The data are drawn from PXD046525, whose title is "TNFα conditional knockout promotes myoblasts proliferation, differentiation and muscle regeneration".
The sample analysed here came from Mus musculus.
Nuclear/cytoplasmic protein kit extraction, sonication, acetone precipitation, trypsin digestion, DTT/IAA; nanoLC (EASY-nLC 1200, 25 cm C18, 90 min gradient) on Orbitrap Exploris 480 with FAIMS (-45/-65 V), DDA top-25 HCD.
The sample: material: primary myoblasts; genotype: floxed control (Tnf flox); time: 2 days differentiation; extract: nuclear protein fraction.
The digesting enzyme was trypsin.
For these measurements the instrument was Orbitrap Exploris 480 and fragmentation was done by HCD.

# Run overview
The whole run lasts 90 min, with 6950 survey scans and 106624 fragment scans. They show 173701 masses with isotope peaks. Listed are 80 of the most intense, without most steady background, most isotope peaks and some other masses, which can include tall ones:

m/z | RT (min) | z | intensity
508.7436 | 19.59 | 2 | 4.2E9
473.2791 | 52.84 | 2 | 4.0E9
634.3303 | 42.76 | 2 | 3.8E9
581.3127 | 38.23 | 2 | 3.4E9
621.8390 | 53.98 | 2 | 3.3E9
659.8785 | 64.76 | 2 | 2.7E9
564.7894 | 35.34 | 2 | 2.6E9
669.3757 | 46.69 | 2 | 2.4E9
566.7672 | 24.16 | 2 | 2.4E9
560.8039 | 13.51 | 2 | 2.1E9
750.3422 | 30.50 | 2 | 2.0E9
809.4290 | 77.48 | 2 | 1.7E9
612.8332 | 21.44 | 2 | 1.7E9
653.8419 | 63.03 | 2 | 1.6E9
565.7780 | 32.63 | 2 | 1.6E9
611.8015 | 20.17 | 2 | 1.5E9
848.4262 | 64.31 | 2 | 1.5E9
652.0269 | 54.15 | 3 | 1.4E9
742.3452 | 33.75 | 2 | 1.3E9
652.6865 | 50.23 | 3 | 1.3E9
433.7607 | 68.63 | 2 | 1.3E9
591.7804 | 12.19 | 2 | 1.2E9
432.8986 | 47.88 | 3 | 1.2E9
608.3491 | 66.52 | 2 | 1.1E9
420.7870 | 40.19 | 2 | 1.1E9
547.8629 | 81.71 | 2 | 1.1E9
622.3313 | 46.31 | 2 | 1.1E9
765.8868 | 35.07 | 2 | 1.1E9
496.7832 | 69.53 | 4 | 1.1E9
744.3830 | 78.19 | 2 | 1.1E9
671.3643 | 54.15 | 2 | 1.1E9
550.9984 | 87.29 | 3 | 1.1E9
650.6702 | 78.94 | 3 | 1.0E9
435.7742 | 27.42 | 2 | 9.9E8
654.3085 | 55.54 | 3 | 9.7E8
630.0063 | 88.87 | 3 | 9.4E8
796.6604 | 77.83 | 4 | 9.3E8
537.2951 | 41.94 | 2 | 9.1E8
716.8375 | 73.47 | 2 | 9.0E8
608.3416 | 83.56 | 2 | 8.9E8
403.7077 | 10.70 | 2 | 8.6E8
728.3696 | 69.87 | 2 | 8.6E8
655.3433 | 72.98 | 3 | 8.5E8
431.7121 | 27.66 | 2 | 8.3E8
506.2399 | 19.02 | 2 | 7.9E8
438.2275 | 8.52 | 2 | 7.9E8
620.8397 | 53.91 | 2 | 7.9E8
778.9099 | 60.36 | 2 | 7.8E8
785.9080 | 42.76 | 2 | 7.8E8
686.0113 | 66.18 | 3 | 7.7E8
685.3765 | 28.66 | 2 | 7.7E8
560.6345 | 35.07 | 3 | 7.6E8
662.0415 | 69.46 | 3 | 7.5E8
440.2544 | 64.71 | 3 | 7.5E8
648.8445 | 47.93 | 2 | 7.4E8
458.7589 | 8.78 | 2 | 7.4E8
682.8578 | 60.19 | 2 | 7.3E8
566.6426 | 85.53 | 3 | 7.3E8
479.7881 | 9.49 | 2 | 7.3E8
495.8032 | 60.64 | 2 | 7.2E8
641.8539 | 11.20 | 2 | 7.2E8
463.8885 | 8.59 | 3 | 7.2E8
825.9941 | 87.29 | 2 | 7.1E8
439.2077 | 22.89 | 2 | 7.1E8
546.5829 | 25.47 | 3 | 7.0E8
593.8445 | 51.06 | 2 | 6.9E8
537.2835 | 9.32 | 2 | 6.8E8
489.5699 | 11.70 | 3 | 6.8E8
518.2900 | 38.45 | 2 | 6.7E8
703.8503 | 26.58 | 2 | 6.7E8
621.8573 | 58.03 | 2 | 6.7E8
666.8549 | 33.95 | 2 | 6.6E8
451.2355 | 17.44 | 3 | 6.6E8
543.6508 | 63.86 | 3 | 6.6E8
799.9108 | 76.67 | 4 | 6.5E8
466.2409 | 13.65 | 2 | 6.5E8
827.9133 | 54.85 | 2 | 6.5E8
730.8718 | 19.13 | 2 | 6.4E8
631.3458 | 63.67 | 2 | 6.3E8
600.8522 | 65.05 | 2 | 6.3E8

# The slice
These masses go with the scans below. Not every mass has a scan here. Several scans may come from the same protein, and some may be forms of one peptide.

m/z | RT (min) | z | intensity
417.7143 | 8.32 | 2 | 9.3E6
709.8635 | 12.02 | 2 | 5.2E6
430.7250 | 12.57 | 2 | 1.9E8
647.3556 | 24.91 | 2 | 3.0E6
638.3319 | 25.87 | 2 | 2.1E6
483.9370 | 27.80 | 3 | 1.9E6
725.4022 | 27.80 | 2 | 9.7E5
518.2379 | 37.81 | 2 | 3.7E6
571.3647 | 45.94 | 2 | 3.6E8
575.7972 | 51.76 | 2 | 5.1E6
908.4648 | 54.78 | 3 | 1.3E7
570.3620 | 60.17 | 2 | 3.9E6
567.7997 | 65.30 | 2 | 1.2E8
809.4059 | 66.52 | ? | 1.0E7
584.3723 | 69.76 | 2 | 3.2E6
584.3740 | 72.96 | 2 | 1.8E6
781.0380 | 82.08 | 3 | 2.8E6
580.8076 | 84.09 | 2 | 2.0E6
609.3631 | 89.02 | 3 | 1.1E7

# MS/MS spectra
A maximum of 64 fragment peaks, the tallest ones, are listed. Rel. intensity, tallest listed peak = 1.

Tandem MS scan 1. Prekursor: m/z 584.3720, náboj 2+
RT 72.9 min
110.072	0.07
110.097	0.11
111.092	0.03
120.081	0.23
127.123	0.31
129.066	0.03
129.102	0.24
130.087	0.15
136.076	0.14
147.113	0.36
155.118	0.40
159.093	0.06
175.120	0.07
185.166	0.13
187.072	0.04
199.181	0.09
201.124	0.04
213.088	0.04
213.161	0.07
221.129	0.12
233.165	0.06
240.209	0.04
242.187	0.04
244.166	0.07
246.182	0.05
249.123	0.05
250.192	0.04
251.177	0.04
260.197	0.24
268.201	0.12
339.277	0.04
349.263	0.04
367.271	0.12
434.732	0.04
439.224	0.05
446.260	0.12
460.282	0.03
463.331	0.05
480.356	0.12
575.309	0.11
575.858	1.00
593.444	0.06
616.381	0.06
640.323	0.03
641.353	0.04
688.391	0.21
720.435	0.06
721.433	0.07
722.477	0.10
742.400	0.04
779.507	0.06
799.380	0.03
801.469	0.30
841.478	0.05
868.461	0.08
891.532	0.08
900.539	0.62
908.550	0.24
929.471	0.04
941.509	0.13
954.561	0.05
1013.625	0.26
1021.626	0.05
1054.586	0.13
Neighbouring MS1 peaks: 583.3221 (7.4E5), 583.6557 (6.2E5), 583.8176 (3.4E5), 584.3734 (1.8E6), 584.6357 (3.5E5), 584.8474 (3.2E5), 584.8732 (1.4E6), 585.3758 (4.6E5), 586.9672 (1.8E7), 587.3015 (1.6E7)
Ranked matches:
#1 (+26.02)-KLVILEGELK 90%
Fragment ions: precursor-NH3++ at 575.858 | y8 at 900.539 | b1 at 155.118 | y1 at 147.113 | a1 at 127.123 | y7 at 801.469 | y9 at 1013.625 | y1-H2O at 129.102 | b8 at 908.550 | y2 at 260.197 | y6 at 688.391 | y1-NH3 at 130.087 | internal-LV-CO at 185.166 | b2 at 268.201 | y4 at 446.260 | b4 at 480.356 | b3 at 367.271 | y5 at 575.309 | b6 at 722.477 | b8-NH3 at 891.532 | internal-LV at 213.161 | b7 at 779.507 | b5 at 593.444 | b9 at 1021.626 | b4-NH3 at 463.331 | internal-EG at 187.072 | a2 at 240.209 | b3-H2O at 349.263 | a3 at 339.277 | b2-NH3 at 251.177 | y2-H2O at 242.187 | b2-H2O at 250.192

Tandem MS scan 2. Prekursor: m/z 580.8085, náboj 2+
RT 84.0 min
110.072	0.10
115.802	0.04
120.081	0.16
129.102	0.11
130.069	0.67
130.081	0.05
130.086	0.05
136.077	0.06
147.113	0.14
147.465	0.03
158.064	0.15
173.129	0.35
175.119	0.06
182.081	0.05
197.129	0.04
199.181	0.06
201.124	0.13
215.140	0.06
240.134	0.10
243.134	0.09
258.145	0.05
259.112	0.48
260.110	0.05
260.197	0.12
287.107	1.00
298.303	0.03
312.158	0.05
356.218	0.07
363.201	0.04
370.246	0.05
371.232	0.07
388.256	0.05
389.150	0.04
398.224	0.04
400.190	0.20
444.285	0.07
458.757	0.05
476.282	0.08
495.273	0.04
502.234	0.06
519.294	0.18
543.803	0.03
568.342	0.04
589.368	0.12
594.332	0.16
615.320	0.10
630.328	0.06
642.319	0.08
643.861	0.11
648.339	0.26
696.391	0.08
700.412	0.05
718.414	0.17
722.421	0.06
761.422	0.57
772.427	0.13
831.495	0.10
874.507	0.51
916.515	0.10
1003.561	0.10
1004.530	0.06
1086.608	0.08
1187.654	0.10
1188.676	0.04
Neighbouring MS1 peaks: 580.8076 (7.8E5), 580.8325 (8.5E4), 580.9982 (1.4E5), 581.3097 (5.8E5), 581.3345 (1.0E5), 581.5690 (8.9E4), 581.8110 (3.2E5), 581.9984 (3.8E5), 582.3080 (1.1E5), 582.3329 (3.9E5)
Ranked matches:
#1 (+26.02)-MEILEMQLK 90%
Fragment ions: b2 at 287.107 | a1 at 130.069 | y6 at 761.422 | y7 at 874.507 | a2 at 259.112 | y5 at 648.339 | b3 at 400.190 | y4 at 519.294 | b1 at 158.064 | y1 at 147.113 | y2 at 260.197 | y1-H2O at 129.102 | internal-EI at 243.134 | b5 at 642.319 | internal-EIL at 356.218 | y3-NH3 at 371.232 | internal-LEMQ at 502.234 | internal-EI-CO at 215.140 | y5-H2O at 630.328 | y1-NH3 at 130.086 | y3 at 388.256 | y3-H2O at 370.246 | internal-EMQ at 389.150

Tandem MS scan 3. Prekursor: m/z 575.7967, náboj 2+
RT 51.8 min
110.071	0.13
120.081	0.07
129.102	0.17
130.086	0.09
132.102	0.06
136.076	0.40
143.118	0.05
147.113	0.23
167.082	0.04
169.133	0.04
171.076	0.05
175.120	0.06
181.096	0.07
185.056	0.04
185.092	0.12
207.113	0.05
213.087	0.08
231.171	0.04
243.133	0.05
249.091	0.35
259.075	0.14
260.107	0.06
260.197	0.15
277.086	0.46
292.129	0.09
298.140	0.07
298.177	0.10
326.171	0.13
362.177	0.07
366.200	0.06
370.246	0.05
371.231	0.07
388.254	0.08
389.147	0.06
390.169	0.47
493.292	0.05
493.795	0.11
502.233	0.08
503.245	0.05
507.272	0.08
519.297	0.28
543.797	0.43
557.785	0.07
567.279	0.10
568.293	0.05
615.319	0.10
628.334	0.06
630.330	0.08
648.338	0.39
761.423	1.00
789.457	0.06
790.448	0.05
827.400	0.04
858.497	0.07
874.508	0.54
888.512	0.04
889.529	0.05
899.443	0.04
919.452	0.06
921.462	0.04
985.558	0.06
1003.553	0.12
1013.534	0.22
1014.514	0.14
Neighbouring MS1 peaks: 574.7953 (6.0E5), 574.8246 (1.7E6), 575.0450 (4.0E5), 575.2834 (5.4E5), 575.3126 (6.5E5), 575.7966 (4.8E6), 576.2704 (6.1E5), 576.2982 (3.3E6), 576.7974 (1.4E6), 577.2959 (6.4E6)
Compared with scan 2, this peptide measures about 10.02 Da lighter. Shared peaks include that scan's y1, y2, y3, y4, y5, y6 and y7. Moved by the same mass: that scan's b2 to 277.086, b3 to 390.169.
Ranked matches:
#1 M(+15.99)EILEMQLK 99%
Fragment ions: y6 at 761.423 | y7 at 874.508 | b3 at 390.169 | b2 at 277.086 | precursor-CH4SO++ at 543.797 | y5 at 648.338 | a2 at 249.091 | y4 at 519.297 | y1 at 147.113 | y1-H2O at 129.102 | y2 at 260.197 | b2-H2O at 259.075 | b3-CH4SO at 326.171 | y8 at 1003.553 | precursor-NH3++ at 567.279 | y1-NH3 at 130.086 | internal-LEMQ at 502.233 | y5-H2O at 630.330 | b2-CH4SO at 213.087 | y3 at 388.254 | y3-NH3 at 371.231 | a3 at 362.177 | internal-MQ at 260.107 | internal-EMQ at 389.147 | internal-EI at 243.133 | y3-H2O at 370.246 | b7-CH4SO at 827.400

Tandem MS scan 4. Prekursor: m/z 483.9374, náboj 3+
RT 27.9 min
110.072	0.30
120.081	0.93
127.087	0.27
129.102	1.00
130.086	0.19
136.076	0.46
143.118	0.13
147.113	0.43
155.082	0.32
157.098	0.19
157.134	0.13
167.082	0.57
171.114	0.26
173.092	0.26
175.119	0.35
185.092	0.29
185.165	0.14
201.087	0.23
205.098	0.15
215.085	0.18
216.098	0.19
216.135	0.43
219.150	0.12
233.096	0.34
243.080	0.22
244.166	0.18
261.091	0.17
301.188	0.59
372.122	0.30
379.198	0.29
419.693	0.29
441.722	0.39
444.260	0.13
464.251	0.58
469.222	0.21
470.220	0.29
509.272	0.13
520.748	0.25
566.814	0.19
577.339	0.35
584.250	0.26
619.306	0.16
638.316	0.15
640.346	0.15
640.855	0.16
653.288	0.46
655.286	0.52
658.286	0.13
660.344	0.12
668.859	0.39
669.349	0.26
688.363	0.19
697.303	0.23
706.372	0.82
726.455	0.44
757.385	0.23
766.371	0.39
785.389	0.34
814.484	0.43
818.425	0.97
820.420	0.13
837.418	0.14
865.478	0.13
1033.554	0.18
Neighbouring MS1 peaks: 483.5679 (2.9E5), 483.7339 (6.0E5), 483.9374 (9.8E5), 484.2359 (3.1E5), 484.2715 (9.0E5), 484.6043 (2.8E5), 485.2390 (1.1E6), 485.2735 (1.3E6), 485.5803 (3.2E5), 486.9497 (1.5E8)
Ranked matches:
#1 LGFVSKPSVSATEK 90%
Fragment ions: y1-H2O at 129.102 | y8 at 818.425 | imm(F) at 120.081 | y1 at 147.113 | y13++ at 668.859 | b2 at 171.114 | y11++ at 566.814 | y1-NH3 at 130.086 | y10 at 1033.554 | y12++ at 640.346 | a2 at 143.118 | y13-NH3++ at 660.344

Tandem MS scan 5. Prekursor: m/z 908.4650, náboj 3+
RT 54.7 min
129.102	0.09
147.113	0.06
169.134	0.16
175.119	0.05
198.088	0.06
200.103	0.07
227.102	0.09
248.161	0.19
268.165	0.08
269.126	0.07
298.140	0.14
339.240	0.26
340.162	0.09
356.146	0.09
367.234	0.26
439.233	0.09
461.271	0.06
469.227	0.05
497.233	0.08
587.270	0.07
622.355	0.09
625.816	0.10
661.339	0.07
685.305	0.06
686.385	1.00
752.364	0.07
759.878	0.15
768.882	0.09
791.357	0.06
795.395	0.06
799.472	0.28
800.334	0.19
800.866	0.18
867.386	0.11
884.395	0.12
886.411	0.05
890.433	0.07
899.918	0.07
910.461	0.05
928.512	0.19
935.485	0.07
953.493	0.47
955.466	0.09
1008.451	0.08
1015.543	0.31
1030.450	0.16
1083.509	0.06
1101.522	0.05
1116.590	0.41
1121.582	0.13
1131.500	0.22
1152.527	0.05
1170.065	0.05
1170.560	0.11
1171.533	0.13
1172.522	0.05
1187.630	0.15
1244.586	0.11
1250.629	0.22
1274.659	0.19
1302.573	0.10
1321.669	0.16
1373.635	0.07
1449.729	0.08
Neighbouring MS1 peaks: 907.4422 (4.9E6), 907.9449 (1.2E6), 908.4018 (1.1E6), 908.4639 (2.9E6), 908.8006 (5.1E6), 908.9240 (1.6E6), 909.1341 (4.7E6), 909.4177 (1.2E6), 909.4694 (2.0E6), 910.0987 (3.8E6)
Ranked matches:
#1 LGPVPSATTEPAEAQSATSELPQNVTK 99%
Fragment ions: y6 at 686.385 | b10 at 953.493 | y10 at 1116.590 | y9 at 1015.543 | y7 at 799.472 | a4 at 339.240 | b4 at 367.234 | b13 at 1250.629 | y2 at 248.161 | y8 at 928.512 | y12 at 1274.659 | b14 at 1321.669 | y11 at 1187.630 | internal-EPA at 298.140 | b12 at 1121.582 | y23-NH3++ at 1170.560 | internal-PQNV at 439.233 | internal-EP at 227.102 | b7 at 622.355 | y1-H2O at 129.102 | internal-PQN at 340.162 | b3 at 268.165 | b15 at 1449.729 | internal-PAEAQ at 497.233 | b10-H2O at 935.485 | internal-AQ at 200.103 | internal-PSATTE at 587.270 | y1 at 147.113 | y4 at 461.271 | y23-H2O++ at 1170.065

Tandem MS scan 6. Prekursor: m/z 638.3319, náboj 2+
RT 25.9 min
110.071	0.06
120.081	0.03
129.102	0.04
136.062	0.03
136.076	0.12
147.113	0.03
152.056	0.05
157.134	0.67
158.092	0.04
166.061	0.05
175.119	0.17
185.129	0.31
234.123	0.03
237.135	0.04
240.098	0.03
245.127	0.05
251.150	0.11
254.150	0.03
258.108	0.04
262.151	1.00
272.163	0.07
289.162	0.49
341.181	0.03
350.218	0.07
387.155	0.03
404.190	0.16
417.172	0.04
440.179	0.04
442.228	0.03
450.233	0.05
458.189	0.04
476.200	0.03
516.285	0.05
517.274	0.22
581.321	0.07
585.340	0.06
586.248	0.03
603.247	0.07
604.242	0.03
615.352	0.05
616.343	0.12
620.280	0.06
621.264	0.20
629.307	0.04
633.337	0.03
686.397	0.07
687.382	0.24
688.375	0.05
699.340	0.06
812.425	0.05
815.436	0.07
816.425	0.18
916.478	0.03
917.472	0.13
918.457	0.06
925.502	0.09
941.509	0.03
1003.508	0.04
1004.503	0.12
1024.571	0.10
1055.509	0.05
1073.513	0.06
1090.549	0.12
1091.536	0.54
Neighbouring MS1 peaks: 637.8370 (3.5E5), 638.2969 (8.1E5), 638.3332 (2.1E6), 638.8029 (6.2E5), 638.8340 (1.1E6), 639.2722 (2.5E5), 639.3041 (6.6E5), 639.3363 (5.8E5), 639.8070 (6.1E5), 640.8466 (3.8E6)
Ranked matches:
#1 AISSTEAVLN(+0.98)NR 95%
Fragment ions: a2 at 157.134 | y10 at 1091.536 | y2 at 289.162 | b2 at 185.129 | y6 at 687.382 | y4 at 517.274 | y7 at 816.425 | y1 at 175.119 | y3 at 404.190 | y8 at 917.472 | y5 at 616.343 | y9 at 1004.503 | b3 at 272.163 | y8-H2O++ at 450.233 | y1-NH3 at 158.092 | b4-H2O at 341.181 | b3-H2O at 254.150 | b5-H2O at 442.228

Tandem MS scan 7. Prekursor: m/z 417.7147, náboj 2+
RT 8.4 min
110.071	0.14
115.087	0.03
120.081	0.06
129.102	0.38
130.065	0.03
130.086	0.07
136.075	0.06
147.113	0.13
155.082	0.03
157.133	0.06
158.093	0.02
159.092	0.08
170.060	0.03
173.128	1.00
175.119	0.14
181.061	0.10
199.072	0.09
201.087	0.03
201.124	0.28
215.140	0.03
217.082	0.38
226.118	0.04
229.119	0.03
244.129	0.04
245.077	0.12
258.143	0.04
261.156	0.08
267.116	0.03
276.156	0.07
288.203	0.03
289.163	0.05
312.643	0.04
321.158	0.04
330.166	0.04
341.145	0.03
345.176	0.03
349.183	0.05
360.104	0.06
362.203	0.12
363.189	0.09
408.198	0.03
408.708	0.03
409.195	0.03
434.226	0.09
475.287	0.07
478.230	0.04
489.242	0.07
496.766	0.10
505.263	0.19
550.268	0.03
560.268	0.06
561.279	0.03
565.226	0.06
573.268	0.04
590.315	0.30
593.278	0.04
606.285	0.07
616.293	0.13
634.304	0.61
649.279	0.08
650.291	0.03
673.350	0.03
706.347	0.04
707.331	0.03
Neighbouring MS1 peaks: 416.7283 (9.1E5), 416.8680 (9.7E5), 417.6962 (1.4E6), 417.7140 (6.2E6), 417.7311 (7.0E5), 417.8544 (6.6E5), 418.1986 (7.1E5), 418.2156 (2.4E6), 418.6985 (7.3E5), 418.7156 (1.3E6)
Ranked matches:
#1 SLEAASEK 99%
Fragment ions: a2 at 173.128 | y6 at 634.304 | y1-H2O at 129.102 | internal-SE at 217.082 | b2 at 201.124 | y5 at 505.263 | y6-H2O at 616.293 | y1 at 147.113 | y3 at 363.189 | internal-SE-H2O at 199.072 | y4 at 434.226 | y1-NH3 at 130.086 | y2 at 276.156 | y2-H2O at 258.143 | b3 at 330.166 | y5-H2O++ at 244.129 | y3-H2O at 345.176 | precursor-H2O++ at 408.708 | internal-EA at 201.087

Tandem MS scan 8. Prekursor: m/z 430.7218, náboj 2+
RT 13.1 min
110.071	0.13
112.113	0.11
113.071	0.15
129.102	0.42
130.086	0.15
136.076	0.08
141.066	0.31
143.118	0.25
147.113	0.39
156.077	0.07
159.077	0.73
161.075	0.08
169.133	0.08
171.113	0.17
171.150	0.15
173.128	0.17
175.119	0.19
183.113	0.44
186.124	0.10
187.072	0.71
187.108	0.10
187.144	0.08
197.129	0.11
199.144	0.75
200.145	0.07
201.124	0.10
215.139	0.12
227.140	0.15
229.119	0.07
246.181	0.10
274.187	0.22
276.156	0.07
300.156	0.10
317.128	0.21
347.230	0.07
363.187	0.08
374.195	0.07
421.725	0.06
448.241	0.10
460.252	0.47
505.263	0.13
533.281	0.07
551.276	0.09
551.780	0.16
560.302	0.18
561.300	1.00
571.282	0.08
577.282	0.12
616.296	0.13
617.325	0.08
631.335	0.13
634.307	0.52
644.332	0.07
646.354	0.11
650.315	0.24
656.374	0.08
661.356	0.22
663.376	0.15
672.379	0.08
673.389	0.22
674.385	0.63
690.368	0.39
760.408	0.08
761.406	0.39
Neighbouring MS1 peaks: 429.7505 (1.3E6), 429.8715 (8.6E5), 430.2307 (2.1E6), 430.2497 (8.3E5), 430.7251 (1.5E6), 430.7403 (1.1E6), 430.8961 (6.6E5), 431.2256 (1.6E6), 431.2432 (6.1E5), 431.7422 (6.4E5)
Compared with scan 7, this peptide measures about 26.01 Da heavier. Shared peaks include scan 7's y1, y2, y3, y5 and y6. Shifted by that mass: that scan's b2 to 227.140.
Ranked matches:
#1 (+26.02)-SLEAASEK 80%
Fragment ions: a2 at 199.144 | y6 at 634.307 | y1-H2O at 129.102 | y1 at 147.113 | b2 at 227.140 | y1-NH3 at 130.086 | y6-H2O at 616.296 | y5 at 505.263 | y3 at 363.187 | y2 at 276.156 | y7++ at 374.195

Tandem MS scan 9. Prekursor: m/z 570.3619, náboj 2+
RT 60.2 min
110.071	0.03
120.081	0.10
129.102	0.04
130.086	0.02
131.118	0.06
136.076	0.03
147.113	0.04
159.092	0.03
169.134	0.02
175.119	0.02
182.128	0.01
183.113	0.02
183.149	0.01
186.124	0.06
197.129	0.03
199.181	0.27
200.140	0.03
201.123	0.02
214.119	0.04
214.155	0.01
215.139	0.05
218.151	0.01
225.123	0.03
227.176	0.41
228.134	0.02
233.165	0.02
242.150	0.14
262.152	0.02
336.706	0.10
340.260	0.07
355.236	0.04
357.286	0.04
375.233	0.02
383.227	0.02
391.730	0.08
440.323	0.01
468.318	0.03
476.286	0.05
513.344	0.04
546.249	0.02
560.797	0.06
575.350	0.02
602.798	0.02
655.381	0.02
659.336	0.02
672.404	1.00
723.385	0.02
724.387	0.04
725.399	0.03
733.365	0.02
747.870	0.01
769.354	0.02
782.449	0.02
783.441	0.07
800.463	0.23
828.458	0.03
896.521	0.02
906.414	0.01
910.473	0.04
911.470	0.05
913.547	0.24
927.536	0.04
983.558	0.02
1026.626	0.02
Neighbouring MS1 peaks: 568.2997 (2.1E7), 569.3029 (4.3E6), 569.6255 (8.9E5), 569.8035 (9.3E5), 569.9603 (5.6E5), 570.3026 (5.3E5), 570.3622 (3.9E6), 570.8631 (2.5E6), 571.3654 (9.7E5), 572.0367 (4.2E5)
Ranked matches:
#1 LLLQPVTISR 99%
Fragment ions: y6 at 672.404 | b2 at 227.176 | a2 at 199.181 | y8 at 913.547 | y7 at 800.463 | internal-LQ at 242.150 | y6++ at 336.706 | y7-H2O++ at 391.730 | b3 at 340.260 | y7-NH3 at 783.441 | y4 at 476.286 | internal-TI at 215.139 | internal-LLQ at 355.236 | internal-PV at 197.129 | b4 at 468.318 | y5 at 575.350 | y7-H2O at 782.449 | internal-VT-H2O at 183.113 | y1 at 175.119 | y2 at 262.152 | internal-VT at 201.123 | y8-NH3 at 896.521 | y6-NH3 at 655.381 | y9 at 1026.626 | y3 at 375.233 | internal-PV-CO at 169.134 | internal-LQ-CO at 214.155 | a4 at 440.323

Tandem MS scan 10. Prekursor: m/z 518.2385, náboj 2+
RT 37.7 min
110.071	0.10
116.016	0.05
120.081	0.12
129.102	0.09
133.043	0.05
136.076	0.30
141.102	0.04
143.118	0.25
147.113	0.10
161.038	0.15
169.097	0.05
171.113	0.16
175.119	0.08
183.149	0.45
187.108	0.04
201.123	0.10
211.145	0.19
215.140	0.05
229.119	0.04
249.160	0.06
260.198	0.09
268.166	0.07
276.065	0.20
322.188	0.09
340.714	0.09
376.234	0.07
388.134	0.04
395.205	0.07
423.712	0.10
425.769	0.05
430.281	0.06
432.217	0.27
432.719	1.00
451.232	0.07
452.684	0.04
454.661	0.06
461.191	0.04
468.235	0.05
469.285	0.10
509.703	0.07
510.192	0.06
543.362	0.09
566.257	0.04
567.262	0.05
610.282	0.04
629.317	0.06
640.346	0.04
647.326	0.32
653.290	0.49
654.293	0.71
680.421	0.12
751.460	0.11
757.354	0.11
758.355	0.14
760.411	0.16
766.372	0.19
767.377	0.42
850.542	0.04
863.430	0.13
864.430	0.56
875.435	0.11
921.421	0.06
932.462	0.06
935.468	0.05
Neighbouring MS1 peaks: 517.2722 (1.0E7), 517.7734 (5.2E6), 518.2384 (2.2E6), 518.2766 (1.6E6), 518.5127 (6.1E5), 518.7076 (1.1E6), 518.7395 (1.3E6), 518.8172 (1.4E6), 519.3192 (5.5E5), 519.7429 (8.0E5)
Ranked matches:
#1 CGDLEEELK 90%
Fragment ions: y5 at 647.326 | b3 at 276.065 | y6 at 760.411 | b2 at 161.038 | y7 at 875.435 | y1 at 147.113 | y2 at 260.198 | y1-H2O at 129.102 | y8 at 932.462 | y5-H2O at 629.317 | a2 at 133.043

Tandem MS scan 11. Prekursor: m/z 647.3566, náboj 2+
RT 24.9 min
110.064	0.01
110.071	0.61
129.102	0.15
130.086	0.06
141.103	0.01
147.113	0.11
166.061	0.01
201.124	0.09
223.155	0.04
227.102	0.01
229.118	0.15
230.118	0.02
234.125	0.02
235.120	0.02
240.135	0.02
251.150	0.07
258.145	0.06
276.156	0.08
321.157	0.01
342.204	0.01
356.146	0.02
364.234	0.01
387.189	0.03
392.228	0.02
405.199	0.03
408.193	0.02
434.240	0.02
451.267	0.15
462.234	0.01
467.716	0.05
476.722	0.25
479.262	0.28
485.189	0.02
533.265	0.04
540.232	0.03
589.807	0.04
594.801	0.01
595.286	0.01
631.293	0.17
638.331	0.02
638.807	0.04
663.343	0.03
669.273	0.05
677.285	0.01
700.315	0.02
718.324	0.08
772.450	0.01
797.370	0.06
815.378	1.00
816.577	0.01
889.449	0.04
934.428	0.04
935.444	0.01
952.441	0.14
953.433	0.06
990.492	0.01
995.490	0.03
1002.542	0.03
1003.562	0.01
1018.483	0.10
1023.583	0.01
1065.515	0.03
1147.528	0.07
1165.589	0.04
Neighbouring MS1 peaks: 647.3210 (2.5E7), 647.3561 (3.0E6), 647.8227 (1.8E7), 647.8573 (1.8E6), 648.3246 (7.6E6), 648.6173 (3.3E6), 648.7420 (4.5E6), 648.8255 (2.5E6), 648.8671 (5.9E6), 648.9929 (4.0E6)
Ranked matches:
#1 KYTELQLEAAK 90%
Fragment ions: y1-H2O at 129.102 | y1 at 147.113 | y2-NH3 at 201.124 | y1-NH3 at 130.086 | y10 at 1165.589 | y9 at 1002.542 | y7 at 772.450
Looks chimeric with: DLLHPSPEEEK (2+), giving b2 at 229.118 | y2 at 276.156 | b3 at 342.204 | y3 at 405.199 | b4 at 479.262 | y5 at 631.293 | b6 at 663.343 | y6 at 718.324 | y7 at 815.378 | y8 at 952.441 | b9 at 1018.483 | y9 at 1065.515 | b10 at 1147.528

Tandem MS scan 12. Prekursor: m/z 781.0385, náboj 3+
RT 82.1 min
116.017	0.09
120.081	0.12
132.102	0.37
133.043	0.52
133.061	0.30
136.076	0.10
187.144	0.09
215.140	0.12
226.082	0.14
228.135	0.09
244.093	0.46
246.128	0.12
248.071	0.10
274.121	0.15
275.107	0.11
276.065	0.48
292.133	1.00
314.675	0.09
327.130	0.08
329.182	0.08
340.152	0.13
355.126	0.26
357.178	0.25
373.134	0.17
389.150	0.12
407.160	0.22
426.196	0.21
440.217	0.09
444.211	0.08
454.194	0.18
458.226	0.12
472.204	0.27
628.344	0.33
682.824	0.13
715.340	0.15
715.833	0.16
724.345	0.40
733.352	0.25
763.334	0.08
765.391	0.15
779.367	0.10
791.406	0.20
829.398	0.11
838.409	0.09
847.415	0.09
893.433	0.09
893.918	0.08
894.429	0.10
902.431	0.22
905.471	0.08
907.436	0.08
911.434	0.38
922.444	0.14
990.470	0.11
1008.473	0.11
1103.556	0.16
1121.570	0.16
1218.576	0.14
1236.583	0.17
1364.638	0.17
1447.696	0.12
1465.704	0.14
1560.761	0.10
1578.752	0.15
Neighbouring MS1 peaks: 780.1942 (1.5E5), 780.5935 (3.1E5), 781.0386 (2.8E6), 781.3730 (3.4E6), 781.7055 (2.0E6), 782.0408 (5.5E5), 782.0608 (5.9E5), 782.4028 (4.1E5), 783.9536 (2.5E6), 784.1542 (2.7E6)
Ranked matches:
#1 EENVGLHQTLDQTLNELN(+0.98)C(+57.02)I 95%
Fragment ions: y2 at 292.133 | imm(C(cam)) at 133.043 | internal-N(+0.98)C(+57.02) at 276.065 | internal-EN at 244.093 | b13-H2O++ at 724.345 | b16++ at 911.434 | y1 at 132.102 | b4 at 472.204 | b3-H2O at 355.126 | internal-LDQ at 357.178 | b13++ at 733.352 | b16-H2O++ at 902.431 | y3 at 407.160 | b4-H2O at 454.194 | b12 at 1364.638 | b3 at 373.134 | b11 at 1236.583 | b10-H2O at 1103.556 | b10 at 1121.570 | y2-H2O at 274.121 | b13 at 1465.704 | b11-H2O at 1218.576 | internal-EN-H2O at 226.082 | b12++ at 682.824 | internal-TL at 215.140 | y3-H2O at 389.150 | b13-H2O at 1447.696 | internal-QTLD at 458.226 | b9 at 1008.473 | b9-H2O at 990.470 | b14-H2O at 1560.761 | b7 at 779.367 | internal-N(+0.98)C(+57.02)-CO at 248.071 | b15-NH3++ at 838.409 | internal-LN at 228.135 | internal-TL-CO at 187.144 | a4 at 444.211 | internal-TLN at 329.182 | y6 at 763.334 | b8 at 907.436

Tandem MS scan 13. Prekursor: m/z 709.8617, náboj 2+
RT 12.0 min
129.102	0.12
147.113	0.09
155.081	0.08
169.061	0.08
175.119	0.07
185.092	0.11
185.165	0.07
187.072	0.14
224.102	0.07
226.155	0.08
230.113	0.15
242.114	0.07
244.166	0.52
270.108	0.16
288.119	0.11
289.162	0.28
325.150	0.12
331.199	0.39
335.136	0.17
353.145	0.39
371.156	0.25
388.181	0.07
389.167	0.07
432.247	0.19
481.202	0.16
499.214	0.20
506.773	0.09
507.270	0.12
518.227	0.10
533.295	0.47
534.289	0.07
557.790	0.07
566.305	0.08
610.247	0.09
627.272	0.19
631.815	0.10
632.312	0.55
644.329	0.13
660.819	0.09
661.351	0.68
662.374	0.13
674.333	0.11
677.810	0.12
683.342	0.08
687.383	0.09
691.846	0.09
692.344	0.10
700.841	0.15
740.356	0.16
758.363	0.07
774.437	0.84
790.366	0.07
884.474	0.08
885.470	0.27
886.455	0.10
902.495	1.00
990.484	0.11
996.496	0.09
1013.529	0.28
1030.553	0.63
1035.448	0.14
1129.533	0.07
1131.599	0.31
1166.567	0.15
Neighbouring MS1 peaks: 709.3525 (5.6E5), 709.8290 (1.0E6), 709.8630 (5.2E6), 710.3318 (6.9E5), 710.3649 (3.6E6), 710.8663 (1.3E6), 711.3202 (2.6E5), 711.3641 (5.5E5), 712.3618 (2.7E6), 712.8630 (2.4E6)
Ranked matches:
#1 EGTTQQLQTTSPK 99%
Fragment ions: y8 at 902.495 | y7 at 774.437 | y6 at 661.351 | y9 at 1030.553 | y2 at 244.166 | y5 at 533.295 | y3 at 331.199 | y10 at 1131.599 | y9-NH3 at 1013.529 | y8-NH3 at 885.470 | b4-H2O at 371.156 | b5-H2O at 499.214 | b6-H2O at 627.272 | y4 at 432.247 | b7-H2O at 740.356 | b3-H2O at 270.108 | internal-TQ at 230.113 | b2 at 187.072 | y6-NH3 at 644.329 | y1-H2O at 129.102 | y9-NH3++ at 507.270 | b3 at 288.119 | internal-SP at 185.092 | y9-H2O++ at 506.773 | y1 at 147.113 | b2-H2O at 169.061 | y10++ at 566.305 | y2-H2O at 226.155 | y10-NH3++ at 557.790 | internal-GTTQ at 388.181 | b4 at 389.167 | b7 at 758.363

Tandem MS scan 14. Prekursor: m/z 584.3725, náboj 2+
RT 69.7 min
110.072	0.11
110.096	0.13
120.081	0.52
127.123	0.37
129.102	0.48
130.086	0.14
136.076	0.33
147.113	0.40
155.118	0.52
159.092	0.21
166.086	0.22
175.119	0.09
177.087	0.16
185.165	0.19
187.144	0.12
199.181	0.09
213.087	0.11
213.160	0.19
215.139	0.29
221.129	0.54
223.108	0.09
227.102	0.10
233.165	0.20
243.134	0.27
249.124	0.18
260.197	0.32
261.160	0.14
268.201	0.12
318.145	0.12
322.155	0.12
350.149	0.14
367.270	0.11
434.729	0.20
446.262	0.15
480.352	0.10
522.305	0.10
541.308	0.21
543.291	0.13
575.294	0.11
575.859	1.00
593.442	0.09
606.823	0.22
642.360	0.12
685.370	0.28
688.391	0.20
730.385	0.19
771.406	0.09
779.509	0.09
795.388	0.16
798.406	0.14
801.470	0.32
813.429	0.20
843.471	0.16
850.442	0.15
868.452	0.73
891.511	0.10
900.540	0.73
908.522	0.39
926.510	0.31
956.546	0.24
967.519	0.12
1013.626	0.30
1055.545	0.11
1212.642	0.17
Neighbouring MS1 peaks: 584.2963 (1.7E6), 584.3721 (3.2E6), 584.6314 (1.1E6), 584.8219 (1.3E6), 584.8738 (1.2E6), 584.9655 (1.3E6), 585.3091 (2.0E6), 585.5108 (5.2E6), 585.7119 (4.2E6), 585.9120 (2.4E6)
Same precursor as scan 1, but 3 min earlier. Recurring here: that scan's b7, y1, y2, y4, y6, y7, y8 and y9.
Ranked matches:
#1 (+26.02)-KLVILEGELK 90%
Fragment ions: precursor-NH3++ at 575.859 | y8 at 900.540 | b1 at 155.118 | y1-H2O at 129.102 | y1 at 147.113 | a1 at 127.123 | y2 at 260.197 | y7 at 801.470 | y9 at 1013.626 | y6 at 688.391 | y4 at 446.262 | y1-NH3 at 130.086 | b2 at 268.201 | b3 at 367.270 | b4 at 480.352 | b8-NH3 at 891.511 | b5 at 593.442 | b7 at 779.509

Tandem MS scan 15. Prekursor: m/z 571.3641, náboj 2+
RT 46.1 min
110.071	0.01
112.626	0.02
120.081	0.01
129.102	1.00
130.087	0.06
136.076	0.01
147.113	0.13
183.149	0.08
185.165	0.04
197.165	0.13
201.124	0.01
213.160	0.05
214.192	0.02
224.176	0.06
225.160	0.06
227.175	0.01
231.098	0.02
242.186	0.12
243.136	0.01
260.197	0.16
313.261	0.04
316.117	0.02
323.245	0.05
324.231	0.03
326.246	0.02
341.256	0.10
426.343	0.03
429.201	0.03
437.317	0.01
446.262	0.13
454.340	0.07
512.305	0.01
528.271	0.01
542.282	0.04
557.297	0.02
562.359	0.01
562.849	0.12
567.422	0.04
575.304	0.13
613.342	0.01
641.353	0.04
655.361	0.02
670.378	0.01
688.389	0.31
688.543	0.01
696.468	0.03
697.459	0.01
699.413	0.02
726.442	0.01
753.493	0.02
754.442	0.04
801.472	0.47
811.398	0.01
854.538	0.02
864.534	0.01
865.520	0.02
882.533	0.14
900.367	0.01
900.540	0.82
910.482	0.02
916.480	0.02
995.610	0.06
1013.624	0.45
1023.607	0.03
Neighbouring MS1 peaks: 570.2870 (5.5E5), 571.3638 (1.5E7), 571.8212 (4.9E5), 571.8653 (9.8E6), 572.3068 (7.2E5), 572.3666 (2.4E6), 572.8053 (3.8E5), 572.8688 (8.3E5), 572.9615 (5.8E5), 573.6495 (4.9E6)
Compared with scan 1, this peptide measures about 26.02 Da lighter. The peaks in common include scan 1's y1, y2, y4, y5, y6, y7, y8 and y9. Moved by the same mass: that scan's b2 to 242.186, b3 to 341.256, b4 to 454.340, b5 to 567.422, b6 to 696.468.
Ranked matches:
#1 KLVILEGELK 99%
Fragment ions: y1-H2O at 129.102 | y8 at 900.540 | y7 at 801.472 | y9 at 1013.624 | y6 at 688.389 | y2 at 260.197 | b8 at 882.533 | y1 at 147.113 | y4 at 446.262 | y5 at 575.304 | b2 at 242.186 | precursor-NH3++ at 562.849 | b3 at 341.256 | b4 at 454.340 | b2-NH3 at 225.160 | b2-H2O at 224.176 | y1-NH3 at 130.087 | b9 at 995.610 | internal-LV at 213.160 | b3-H2O at 323.245 | a3 at 313.261 | b5 at 567.422 | internal-LV-CO at 185.165 | b6 at 696.468 | b3-NH3 at 324.231 | internal-LEGE at 429.201 | a4 at 426.343 | a2 at 214.192 | y5-H2O at 557.297 | a8 at 854.538 | b7 at 753.493 | internal-LVI at 326.246 | precursor-H2O++ at 562.359 | internal-IL at 227.175 | b4-NH3 at 437.317 | y6-H2O at 670.378 | internal-LE at 243.136

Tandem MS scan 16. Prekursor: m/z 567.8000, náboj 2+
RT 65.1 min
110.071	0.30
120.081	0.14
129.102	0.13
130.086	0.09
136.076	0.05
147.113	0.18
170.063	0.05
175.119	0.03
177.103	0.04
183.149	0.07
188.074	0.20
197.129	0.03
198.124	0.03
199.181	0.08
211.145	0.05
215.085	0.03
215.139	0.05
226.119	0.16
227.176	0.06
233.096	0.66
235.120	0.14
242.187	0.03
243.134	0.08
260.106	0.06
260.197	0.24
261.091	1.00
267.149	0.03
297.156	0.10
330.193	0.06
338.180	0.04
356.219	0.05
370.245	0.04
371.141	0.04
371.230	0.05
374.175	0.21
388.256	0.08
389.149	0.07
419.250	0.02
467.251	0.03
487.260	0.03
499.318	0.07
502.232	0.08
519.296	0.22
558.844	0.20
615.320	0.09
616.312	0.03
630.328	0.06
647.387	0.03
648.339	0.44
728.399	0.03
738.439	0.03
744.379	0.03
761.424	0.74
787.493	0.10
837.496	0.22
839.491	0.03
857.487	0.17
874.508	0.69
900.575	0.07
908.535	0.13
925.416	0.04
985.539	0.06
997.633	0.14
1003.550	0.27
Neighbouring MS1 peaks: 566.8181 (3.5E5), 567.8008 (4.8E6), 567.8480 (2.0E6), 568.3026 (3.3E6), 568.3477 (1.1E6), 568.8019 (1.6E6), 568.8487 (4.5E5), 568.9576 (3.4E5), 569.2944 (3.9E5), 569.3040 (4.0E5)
Compared with scan 3, this peptide measures about 15.99 Da lighter. Recurring here: scan 3's y1, y2, y3, y4, y5, y6, y7 and y8. Shifted by that mass: that scan's b2 to 261.091, b3 to 374.175.
Ranked matches:
#1 MEILEMQLK 99%
Fragment ions: b2 at 261.091 | y6 at 761.424 | y7 at 874.508 | a2 at 233.096 | y5 at 648.339 | y8 at 1003.550 | y2 at 260.197 | y4 at 519.296 | b3 at 374.175 | y1 at 147.113 | y7-NH3 at 857.487 | y1-H2O at 129.102 | y1-NH3 at 130.086 | internal-LEMQ at 502.232 | y3 at 388.256 | internal-EI at 243.134 | internal-IL-CO at 199.181 | internal-EMQ at 389.149 | internal-IL at 227.176 | y5-H2O at 630.328 | internal-MQ at 260.106 | y8-H2O at 985.539 | internal-EI-CO at 215.139 | y3-NH3 at 371.230 | internal-EIL at 356.219 | internal-EMQ-H2O at 371.141 | y3-H2O at 370.245 | y2-H2O at 242.187 | b4 at 487.260

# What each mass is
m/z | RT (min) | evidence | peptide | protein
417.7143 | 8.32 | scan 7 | SLEAASEK | Tpm4
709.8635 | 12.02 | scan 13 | EGTTQQLQTTSPK | Rbm26
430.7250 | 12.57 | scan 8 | (+26.02)-SLEAASEK (uncertain) | Tpm4, if the peptide is right
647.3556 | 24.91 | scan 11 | KYTELQLEAAK | Rbm26
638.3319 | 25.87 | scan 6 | AISSTEAVLN(+0.98)NR | Rbm26 (or a close relative)
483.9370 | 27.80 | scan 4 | LGFVSKPSVSATEK | Rbm26
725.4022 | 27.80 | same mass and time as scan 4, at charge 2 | LGFVSKPSVSATEK | Rbm26
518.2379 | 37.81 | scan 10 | CGDLEEELK | Tpm4 (or a close relative)
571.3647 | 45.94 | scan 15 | KLVILEGELK | Tpm4
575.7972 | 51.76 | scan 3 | M(+15.99)EILEMQLK | Tpm4
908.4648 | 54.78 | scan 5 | LGPVPSATTEPAEAQSATSELPQNVTK | Rbm26
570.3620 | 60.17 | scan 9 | LLLQPVTISR | Arpc4
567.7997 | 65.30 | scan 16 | MEILEMQLK | Tpm4
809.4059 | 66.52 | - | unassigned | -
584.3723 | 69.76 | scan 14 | (+26.02)-KLVILEGELK | Tpm4
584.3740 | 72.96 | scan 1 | (+26.02)-KLVILEGELK | Tpm4
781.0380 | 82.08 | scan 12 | EENVGLHQTLDQTLNELN(+0.98)C(+57.02)I | Tpm4
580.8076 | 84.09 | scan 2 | (+26.02)-MEILEMQLK | Tpm4
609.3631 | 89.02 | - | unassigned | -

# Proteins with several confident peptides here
- Scans 1, 2, 3, 7, 10, 12, 14, 15 and 16: 5 peptides of Tropomyosin alpha-4 chain (Tpm4, Q6IRU2). These scans cover residues 105-113, 132-141, 154-162, 170-177 and 229-248 of its 248 residues. 1 of the peptides could also come from a close relative. Scan 8 may belong here too.
- Scans 4, 5, 6, 11 and 13: 5 peptides of RNA-binding protein 26 (Rbm26, Q6NZN0). These scans cover residues 591-602, 611-623, 645-671, 678-691 and 842-852 of its 1012 residues. 1 of the peptides could also come from a close relative.